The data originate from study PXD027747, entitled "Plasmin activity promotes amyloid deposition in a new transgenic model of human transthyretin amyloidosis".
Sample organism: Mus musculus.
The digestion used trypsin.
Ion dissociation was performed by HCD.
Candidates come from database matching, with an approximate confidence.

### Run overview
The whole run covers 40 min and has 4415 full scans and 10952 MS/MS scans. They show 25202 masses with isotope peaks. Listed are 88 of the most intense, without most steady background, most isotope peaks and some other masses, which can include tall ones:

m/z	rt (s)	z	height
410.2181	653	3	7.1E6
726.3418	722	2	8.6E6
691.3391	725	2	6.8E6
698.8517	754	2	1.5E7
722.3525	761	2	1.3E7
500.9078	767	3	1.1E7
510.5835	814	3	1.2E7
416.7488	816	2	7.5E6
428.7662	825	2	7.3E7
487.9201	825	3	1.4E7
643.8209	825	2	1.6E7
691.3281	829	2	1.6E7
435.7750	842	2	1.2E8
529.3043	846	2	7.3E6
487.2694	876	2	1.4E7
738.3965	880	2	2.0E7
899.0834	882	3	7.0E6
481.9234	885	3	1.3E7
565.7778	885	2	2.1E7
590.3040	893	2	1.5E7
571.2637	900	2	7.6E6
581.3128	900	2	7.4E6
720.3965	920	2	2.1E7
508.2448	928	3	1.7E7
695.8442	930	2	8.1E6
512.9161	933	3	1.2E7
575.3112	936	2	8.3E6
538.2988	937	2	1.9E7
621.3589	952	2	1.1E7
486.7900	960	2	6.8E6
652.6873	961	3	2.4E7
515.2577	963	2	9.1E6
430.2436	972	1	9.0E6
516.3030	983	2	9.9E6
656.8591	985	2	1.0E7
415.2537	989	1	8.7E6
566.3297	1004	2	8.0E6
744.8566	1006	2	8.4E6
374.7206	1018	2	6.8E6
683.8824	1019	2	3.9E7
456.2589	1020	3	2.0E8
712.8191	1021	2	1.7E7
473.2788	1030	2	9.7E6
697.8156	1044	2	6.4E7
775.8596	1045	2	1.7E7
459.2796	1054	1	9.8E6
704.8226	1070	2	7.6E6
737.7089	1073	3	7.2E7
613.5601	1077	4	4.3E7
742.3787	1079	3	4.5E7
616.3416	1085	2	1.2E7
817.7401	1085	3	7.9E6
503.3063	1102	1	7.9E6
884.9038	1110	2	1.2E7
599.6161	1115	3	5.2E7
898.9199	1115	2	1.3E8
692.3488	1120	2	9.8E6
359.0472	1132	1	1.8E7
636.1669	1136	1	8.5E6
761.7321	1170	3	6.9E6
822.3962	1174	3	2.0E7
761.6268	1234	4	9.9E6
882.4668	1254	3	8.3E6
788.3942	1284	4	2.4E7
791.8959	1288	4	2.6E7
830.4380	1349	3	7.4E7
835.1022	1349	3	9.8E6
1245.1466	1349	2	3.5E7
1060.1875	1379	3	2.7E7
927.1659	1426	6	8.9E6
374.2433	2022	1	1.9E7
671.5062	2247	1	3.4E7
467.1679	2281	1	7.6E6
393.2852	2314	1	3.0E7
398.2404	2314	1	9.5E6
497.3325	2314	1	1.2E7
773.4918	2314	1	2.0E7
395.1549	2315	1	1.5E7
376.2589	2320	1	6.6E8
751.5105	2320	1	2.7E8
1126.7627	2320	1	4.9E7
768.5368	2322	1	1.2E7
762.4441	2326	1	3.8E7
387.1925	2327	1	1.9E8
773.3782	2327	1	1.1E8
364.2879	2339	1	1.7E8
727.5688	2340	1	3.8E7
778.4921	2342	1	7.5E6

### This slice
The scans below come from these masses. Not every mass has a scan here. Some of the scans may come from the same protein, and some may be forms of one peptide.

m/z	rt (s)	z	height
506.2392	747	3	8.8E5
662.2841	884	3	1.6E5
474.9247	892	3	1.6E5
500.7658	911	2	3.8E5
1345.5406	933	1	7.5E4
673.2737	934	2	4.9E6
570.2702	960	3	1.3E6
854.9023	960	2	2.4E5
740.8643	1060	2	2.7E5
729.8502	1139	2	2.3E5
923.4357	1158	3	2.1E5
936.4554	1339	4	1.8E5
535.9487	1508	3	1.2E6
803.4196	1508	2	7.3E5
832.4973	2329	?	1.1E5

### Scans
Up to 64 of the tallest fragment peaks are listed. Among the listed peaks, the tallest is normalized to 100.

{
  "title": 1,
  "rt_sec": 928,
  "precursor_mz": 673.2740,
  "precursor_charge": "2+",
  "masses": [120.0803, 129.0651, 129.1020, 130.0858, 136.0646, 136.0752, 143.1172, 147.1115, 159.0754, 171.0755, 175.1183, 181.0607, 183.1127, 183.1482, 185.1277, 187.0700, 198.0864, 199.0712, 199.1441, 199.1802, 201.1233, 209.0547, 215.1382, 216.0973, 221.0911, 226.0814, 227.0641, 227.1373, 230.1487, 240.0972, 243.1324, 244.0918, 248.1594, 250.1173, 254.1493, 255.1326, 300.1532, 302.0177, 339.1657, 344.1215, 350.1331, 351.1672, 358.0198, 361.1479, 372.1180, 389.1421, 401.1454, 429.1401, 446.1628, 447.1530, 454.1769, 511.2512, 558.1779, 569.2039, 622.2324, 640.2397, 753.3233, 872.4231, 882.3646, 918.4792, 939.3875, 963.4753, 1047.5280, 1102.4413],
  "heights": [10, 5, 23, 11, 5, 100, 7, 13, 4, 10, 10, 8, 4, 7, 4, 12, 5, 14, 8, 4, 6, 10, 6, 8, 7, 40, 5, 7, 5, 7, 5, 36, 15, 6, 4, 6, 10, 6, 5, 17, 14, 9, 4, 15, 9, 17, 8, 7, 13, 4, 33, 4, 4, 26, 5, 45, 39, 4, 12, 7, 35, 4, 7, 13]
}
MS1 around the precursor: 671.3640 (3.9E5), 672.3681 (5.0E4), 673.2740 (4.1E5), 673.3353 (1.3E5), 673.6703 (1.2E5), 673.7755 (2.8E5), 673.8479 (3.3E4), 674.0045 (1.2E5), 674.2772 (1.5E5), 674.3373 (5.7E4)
Sequence: ENYGELADCCTK
How sure: 0.99
From: Albumin (Alb, P07724)
Assignments:
ion	m/z
y1	147.1115
y2	248.1594
y3	351.1672
y4	454.1769
y5	569.2039
y6	640.2397
y7	753.3233
y8	882.3646
y9	939.3875
y10	1102.4413
b2	244.0918
y1-18	129.1020
y1-17	130.0858
y2-18	230.1487
y6-18	622.2324
b2-18	226.0814
b2-17	227.0641
b3-18	389.1421
b4-18	446.1628
b4-17	447.1530
a2	216.0973
int GE-28	159.0754
int LA	185.1277
int GE	187.0700
int EL-28	215.1382
int YG	221.0911
int EL	243.1324
int GEL	300.1532
int YGE	350.1331
immonium Y	136.0752

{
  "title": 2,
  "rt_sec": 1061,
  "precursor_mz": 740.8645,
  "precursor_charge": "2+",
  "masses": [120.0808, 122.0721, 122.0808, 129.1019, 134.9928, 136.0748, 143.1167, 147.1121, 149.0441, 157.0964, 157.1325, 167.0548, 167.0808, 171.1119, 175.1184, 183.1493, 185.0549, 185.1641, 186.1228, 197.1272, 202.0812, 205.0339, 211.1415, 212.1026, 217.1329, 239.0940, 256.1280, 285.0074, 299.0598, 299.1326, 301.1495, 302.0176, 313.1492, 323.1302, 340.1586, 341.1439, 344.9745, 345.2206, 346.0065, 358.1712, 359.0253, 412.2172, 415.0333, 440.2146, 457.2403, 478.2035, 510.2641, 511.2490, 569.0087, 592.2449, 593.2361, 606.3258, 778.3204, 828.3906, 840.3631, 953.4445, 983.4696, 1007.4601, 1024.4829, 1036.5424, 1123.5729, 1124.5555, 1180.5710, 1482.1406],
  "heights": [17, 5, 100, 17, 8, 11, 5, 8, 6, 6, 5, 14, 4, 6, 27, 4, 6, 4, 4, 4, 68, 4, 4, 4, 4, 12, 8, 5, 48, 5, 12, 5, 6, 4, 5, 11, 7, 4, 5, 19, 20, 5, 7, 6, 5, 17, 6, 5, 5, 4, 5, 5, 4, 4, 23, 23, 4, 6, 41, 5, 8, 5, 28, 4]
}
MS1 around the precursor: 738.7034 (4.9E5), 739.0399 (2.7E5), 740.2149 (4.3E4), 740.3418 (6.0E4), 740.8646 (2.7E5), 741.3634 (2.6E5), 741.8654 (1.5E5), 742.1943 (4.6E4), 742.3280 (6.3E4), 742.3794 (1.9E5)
Sequence: SNVGVALTFNCAER
How sure: 0.99
From: Cartilage intermediate layer protein 1 (Cilp, Q66K08)
Assignments:
ion	m/z
y1	175.1184
y4	478.2035
y5	592.2449
y7	840.3631
y8	953.4445
y9	1024.4829
y11	1180.5710
b2	202.0812
b3	301.1495
b4	358.1712
b5	457.2403
y9-17	1007.4601
b2-17	185.0549
b4-18	340.1586
b4-17	341.1439
b5-17	440.2146
b6-18	510.2641
b6-17	511.2490
int VG-28	129.1019
int VA-28	143.1167
int VG	157.0964
int VA	171.1119
immonium F	120.0808

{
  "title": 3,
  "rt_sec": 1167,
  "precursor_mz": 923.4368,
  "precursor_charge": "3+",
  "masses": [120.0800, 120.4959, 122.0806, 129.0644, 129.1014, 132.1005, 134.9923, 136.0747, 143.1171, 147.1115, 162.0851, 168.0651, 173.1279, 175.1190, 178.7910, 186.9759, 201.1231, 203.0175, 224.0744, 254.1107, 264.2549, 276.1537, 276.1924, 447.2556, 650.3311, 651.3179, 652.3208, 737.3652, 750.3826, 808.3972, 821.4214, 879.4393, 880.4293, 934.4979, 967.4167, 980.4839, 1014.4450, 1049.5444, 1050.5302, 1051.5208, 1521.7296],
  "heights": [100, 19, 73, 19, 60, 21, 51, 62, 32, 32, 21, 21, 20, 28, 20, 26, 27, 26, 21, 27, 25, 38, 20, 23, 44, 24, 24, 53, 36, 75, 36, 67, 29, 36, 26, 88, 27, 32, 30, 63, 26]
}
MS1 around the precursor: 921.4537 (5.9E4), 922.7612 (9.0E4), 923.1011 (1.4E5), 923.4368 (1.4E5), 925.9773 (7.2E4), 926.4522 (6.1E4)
Sequence: EKLCYVALDFEQEM[Oxidation]ATAASSSSLEK at M+2
How sure: 0.90
From: Actin, cytoplasmic 2 (Actg1, P63260) (or a close relative)
Assignments:
ion	m/z
y1	147.1115
y2	276.1537
y6	650.3311
y7	737.3652
y8	808.3972
y9	879.4393
y10	980.4839
y11	1051.5208
y1-18	129.1014
int SL-28	173.1279
int SL	201.1231
int YVAL	447.2556
immonium F	120.0800
immonium Y	136.0747

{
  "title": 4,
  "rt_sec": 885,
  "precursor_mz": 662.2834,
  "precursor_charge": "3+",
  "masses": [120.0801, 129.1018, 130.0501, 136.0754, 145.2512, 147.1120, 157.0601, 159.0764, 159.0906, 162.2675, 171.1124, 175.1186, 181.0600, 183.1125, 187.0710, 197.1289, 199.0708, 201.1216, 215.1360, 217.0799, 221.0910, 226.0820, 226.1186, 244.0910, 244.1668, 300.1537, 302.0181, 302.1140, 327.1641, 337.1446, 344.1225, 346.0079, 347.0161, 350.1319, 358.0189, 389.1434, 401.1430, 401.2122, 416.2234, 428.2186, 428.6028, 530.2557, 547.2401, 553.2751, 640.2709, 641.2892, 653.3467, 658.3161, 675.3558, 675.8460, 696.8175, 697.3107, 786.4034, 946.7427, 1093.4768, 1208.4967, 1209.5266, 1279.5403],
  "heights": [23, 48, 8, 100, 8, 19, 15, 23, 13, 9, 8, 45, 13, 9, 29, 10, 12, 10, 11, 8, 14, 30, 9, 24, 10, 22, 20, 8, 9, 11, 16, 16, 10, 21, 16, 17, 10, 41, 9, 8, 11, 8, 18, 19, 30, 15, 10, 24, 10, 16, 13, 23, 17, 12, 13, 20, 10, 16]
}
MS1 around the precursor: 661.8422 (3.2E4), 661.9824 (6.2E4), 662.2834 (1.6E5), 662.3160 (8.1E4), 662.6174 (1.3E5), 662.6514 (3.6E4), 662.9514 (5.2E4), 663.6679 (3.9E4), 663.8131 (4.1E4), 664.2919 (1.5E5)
Against scan 1, the neutral mass is about 639.29 Da heavier. Recurring here: that scan's b2. Moved by the same mass: that scan's y1 to 786.4034 (y6 here), y4 to 1093.4768 (y9 here), y5 to 1208.4967 (y10 here), y6 to 1279.5403 (y11 here).
Sequence: ENYGELADCCTKQEPER
How sure: 0.99
From: Albumin (Alb, P07724)
Assignments:
ion	m/z
y1	175.1186
y3	401.2122
y4	530.2557
y5	658.3161
y6	786.4034
y9	1093.4768
y9(2+)	547.2401
y10	1208.4967
y11	1279.5403
y11(2+)	640.2709
y12(2+)	696.8175
b2	244.0910
y5-17	641.2892
b2-18	226.0820
b3-18	389.1434
int GE-28	159.0764
int GE	187.0710
int YG	221.0910
int GEL	300.1537
int YGE	350.1319
immonium Y	136.0754

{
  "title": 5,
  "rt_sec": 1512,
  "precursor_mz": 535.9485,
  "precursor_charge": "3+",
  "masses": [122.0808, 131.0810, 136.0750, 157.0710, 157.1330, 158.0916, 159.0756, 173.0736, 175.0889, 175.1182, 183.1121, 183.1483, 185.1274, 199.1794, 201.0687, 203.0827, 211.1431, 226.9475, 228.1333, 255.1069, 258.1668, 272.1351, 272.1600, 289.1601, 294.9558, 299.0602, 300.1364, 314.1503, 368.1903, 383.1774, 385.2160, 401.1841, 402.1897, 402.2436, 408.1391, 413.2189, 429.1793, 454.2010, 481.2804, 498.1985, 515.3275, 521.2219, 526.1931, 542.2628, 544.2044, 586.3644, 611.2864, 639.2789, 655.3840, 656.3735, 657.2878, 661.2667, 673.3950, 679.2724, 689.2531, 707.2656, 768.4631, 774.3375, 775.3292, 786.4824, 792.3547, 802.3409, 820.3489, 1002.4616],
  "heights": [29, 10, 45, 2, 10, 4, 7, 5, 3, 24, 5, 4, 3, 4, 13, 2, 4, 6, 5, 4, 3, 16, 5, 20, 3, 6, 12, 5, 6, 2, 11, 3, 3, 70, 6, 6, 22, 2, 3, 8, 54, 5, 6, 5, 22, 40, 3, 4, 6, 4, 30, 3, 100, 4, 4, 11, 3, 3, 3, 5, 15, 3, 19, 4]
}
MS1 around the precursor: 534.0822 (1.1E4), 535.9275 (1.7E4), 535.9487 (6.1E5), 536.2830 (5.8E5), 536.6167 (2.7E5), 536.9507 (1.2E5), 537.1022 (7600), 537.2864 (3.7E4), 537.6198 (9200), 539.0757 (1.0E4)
Sequence: LPCVEDYLSAILNR
How sure: 0.99
From: Albumin (Alb, P07724)
Assignments:
ion	m/z
y1	175.1182
y2	289.1601
y3	402.2436
y4	515.3275
y4(2+)	258.1668
y5	586.3644
y6	673.3950
y7	786.4824
b2	211.1431
b3	314.1503
b4	413.2189
b5	542.2628
b6	657.2878
b7	820.3489
y1-17	158.0916
y2-17	272.1351
y3-17	385.2160
y6-18	655.3840
y6-17	656.3735
y7-18	768.4631
b6-18	639.2789
b7-18	802.3409
b9-18	1002.4616
a2	183.1483
a7	792.3547
int SA-28	131.0810
int AI-28	157.1330
int SA	159.0756
int PC-28	173.0736
int CV-28	175.0889
int AI	185.1274
int PC	201.0687
int CV	203.0827
int LN	228.1333
int LSA	272.1600
int PCV	300.1364
int EDY	408.1391
int PCVE	429.1793
int EDYL	521.2219
int PCVED	544.2044
int PCVEDY	707.2656
immonium Y	136.0750

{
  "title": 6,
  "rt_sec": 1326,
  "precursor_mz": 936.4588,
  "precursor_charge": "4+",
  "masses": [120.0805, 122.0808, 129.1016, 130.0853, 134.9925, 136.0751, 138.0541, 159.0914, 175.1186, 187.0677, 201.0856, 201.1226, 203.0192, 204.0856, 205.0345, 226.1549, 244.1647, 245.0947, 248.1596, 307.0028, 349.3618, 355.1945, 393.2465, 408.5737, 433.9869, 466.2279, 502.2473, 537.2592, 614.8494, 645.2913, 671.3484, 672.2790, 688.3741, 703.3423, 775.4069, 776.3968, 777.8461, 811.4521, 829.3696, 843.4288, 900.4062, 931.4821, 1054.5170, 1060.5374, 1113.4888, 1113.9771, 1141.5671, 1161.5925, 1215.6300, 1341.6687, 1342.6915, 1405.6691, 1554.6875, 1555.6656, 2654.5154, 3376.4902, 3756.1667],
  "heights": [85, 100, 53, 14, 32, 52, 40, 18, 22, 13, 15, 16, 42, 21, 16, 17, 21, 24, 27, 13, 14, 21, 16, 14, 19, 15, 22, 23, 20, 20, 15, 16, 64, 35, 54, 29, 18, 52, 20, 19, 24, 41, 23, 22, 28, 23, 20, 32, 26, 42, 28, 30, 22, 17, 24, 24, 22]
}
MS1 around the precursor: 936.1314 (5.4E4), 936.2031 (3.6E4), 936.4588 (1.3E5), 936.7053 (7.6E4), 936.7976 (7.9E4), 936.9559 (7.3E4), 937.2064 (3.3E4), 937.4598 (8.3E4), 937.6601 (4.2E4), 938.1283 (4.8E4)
Sequence: KYEATLEKCCAEANPPACYGTVLAEFQPLVEEPK at M+1
How sure: 0.60
From: Albumin (Alb, P07724), if the peptide is right
Assignments:
ion	m/z
y2	244.1647
y4	502.2473
y7	811.4521
y10	1215.6300
b14	1554.6875
b14(2+)	777.8461
y1-18	129.1016
y1-17	130.0853
y2-18	226.1549
y3-18	355.1945
b21-18(2+)	1113.4888
b21-17(2+)	1113.9771
immonium F	120.0805
immonium Y	136.0751

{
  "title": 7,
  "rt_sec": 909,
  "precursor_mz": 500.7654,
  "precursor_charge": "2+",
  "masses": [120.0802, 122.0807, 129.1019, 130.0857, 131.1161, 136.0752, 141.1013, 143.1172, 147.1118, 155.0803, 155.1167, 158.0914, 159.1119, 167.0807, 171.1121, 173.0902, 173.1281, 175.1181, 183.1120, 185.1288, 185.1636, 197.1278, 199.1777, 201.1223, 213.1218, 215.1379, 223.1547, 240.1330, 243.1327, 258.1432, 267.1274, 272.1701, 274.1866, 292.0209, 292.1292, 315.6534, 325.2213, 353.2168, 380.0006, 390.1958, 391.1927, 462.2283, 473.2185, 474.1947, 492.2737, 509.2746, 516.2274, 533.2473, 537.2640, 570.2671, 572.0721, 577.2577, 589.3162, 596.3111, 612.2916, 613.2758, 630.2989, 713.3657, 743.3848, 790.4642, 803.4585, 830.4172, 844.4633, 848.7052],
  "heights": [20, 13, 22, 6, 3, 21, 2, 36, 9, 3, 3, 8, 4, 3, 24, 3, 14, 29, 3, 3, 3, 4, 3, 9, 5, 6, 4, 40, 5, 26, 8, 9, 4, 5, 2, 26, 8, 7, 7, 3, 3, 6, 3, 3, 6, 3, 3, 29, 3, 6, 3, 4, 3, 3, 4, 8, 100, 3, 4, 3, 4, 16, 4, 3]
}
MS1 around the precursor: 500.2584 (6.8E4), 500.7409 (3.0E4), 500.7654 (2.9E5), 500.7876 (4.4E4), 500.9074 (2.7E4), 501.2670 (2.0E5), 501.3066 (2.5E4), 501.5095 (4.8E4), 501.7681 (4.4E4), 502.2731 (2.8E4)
Sequence: GLSLPPACSR
How sure: 0.99
From: Creatine kinase S-type, mitochondrial (Ckmt2, Q6P8J7)
Assignments:
ion	m/z
y1	175.1181
y5	533.2473
y5(2+)	267.1274
y6	630.2989
y6(2+)	315.6534
y7	743.3848
y8	830.4172
b2	171.1121
b3	258.1432
y1-17	158.0914
y6-18	612.2916
y6-17	613.2758
b3-18	240.1330
b4-18	353.2168
a2	143.1172
int LS-28	173.1281
int LS-18	183.1120
int LS	201.1223

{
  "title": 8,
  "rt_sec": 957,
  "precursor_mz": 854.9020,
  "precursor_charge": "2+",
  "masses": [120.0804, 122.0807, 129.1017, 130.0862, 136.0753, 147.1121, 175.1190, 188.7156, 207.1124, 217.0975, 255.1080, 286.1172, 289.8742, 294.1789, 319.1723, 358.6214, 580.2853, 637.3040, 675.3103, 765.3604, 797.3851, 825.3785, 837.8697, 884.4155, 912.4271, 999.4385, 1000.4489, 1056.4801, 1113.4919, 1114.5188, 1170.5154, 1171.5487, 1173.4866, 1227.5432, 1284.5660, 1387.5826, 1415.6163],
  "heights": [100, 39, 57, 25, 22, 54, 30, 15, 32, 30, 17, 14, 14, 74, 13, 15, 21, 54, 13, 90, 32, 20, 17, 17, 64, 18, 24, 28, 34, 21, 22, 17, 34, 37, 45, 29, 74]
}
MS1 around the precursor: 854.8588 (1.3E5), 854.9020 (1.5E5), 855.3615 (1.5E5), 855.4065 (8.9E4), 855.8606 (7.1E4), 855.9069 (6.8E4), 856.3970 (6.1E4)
Sequence: DRDQPNVSSACLEFK
How sure: 0.90
From: Cartilage intermediate layer protein 1 (Cilp, Q66K08)
Assignments:
ion	m/z
y1	147.1121
y2	294.1789
y7	797.3851
y8	884.4155
b7	825.3785
b8	912.4271
b9	999.4385
b11	1173.4866
b13	1415.6163
y1-18	129.1017
y1-17	130.0862
b2-17	255.1080
int CL	217.0975
immonium F	120.0804

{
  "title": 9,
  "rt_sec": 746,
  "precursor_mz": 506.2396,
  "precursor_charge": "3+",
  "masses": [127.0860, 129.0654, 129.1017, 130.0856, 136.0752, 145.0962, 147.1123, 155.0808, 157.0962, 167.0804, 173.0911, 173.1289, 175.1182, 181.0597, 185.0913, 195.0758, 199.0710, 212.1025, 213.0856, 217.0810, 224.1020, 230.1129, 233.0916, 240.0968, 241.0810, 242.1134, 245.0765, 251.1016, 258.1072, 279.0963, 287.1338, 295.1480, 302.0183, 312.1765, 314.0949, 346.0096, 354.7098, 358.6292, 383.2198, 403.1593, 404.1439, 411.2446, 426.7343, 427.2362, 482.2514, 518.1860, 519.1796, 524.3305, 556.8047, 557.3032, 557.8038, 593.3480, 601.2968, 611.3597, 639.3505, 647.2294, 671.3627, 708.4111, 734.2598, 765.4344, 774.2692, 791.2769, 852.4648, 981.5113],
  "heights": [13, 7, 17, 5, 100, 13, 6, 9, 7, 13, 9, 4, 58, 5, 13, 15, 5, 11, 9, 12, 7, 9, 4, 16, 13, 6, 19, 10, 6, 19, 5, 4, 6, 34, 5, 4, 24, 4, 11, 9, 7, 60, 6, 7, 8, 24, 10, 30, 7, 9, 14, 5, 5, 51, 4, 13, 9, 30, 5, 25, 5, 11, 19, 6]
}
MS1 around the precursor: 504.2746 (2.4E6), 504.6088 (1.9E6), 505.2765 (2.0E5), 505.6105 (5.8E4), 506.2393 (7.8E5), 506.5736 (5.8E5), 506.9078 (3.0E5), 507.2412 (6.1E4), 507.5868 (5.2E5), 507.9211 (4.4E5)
Sequence: QEYDESGPSIVHR
How sure: 0.99
From: Actin, cytoplasmic 2 (Actg1, P63260) (or a close relative)
Assignments:
ion	m/z
y1	175.1182
y2	312.1765
y3	411.2446
y4	524.3305
y5	611.3597
y6	708.4111
y6(2+)	354.7098
y7	765.4344
y7(2+)	383.2198
y8	852.4648
y8(2+)	426.7343
y9	981.5113
b2	258.1072
y2-17	295.1480
y5-18	593.3480
y9-18(2+)	482.2514
b2-18	240.0968
b2-17	241.0810
b3-18	403.1593
b3-17	404.1439
b4-18	518.1860
b5-18	647.2294
b6-18	734.2598
b7-18	791.2769
a2	230.1129
int GP-28	127.0860
int GP	155.0808
int PS-28	157.0962
int PS-18	167.0804
int PS	185.0913
int ES-18	199.0710
int ES	217.0810
int SGP-18	224.1020
int SGP	242.1134
int DE	245.0765
int YD-28	251.1016
int YD	279.0963
immonium Y	136.0752

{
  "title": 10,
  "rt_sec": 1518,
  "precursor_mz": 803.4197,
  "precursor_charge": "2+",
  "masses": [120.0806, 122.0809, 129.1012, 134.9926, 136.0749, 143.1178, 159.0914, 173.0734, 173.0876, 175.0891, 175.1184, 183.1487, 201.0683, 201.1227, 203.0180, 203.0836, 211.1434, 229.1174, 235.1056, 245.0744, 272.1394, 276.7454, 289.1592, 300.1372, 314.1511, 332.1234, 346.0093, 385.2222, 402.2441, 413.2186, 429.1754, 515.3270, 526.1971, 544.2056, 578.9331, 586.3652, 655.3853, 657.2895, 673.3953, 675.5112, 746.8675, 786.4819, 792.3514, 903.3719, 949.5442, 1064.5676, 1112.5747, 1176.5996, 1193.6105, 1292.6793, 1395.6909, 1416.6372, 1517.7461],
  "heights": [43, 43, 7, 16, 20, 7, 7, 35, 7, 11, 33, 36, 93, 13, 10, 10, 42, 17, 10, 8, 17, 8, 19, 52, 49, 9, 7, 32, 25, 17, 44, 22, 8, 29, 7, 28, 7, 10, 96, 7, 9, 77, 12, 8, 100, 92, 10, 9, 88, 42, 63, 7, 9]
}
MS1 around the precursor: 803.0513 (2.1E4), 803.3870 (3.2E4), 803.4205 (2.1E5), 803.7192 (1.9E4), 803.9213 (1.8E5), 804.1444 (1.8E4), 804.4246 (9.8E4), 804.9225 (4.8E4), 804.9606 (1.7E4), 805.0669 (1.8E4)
Same neutral mass as scan 5, at another charge and at about the same time. The peaks in common include that scan's b6, y1, y2, y3, y4, y5, y6 and y7.
Sequence: LPCVEDYLSAILNR
How sure: 0.99
From: Albumin (Alb, P07724)
Assignments:
ion	m/z
y1	175.1184
y2	289.1592
y3	402.2441
y4	515.3270
y5	586.3652
y6	673.3953
y7	786.4819
y8	949.5442
y9	1064.5676
y10	1193.6105
y11	1292.6793
y12	1395.6909
y13(2+)	746.8675
b2	211.1434
b3	314.1511
b4	413.2186
b6	657.2895
y3-17	385.2222
y6-18	655.3853
a2	183.1487
int PC-28	173.0734
int CV-28	175.0891
int PC	201.0683
int LS	201.1227
int CV	203.0836
int VE	229.1174
int ED	245.0744
int PCV	300.1372
int CVE	332.1234
int PCVE	429.1754
int PCVED	544.2056
immonium Y	136.0749

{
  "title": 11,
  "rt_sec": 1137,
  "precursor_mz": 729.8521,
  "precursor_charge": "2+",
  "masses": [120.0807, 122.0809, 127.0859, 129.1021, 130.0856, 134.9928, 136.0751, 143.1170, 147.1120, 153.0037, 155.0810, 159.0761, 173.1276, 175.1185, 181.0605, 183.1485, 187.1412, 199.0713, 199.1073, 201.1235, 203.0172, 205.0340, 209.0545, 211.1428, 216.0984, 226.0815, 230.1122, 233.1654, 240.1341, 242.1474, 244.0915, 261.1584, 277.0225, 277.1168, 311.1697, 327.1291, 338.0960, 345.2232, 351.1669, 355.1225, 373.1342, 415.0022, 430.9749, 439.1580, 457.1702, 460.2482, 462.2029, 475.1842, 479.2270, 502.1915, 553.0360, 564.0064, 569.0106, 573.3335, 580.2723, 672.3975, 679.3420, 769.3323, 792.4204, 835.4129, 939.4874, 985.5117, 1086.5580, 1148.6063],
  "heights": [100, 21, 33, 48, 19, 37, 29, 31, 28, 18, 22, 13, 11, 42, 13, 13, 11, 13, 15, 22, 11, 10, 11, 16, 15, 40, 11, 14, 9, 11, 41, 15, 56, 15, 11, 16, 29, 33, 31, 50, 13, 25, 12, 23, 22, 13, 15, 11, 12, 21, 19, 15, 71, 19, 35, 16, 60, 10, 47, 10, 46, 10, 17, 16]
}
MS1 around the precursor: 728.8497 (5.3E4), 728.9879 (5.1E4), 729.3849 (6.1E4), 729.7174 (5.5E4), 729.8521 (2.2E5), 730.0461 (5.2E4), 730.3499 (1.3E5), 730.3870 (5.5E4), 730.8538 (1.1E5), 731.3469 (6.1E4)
Sequence: ENEFFIVTQTCK
How sure: 0.99
From: Kininogen-1 (Kng1, O08677)
Assignments:
ion	m/z
y1	147.1120
y3	351.1669
y4	479.2270
y5	580.2723
y6	679.3420
y7	792.4204
y8	939.4874
y9	1086.5580
b2	244.0915
b3	373.1342
y1-18	129.1021
y1-17	130.0856
y4-17	462.2029
b2-18	226.0815
b3-18	355.1225
b4-18	502.1915
a2	216.0984
immonium F	120.0807

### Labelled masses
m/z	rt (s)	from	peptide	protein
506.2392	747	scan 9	QEYDESGPSIVHR	Actg1 (or a close relative)
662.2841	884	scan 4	ENYGELADCCTKQEPER	Alb
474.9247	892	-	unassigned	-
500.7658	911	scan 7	GLSLPPACSR	Ckmt2
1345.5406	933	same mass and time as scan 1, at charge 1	ENYGELADCCTK	Alb
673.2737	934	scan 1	ENYGELADCCTK	Alb
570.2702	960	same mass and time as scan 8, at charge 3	DRDQPNVSSACLEFK	Cilp
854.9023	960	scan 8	DRDQPNVSSACLEFK	Cilp
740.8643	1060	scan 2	SNVGVALTFNCAER	Cilp
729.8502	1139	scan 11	ENEFFIVTQTCK	Kng1
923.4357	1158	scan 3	EKLCYVALDFEQEM[Oxidation]ATAASSSSLEK at M+2	Actg1 (or a close relative)
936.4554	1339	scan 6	KYEATLEKCCAEANPPACYGTVLAEFQPLVEEPK at M+1 (uncertain)	Alb, if the peptide is right
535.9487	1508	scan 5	LPCVEDYLSAILNR	Alb
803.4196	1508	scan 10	LPCVEDYLSAILNR	Alb
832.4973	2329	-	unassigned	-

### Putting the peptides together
- Scans 1, 4, 5 and 10: 3 peptides of Albumin (Alb, P07724). These scans cover residues 106-122 and 470-483 of its 608 residues. Scan 6 may belong here too.
- Scans 2 and 8: 2 peptides of Cartilage intermediate layer protein 1 (Cilp, Q66K08). These scans cover residues 995-1009 and 1109-1122 of its 1184 residues.
- Scans 3 and 9: 2 peptides of Actin, cytoplasmic 2 (Actg1, P63260). These scans cover residues 214-238 and 360-372 of its 375 residues. Each could also come from a close relative.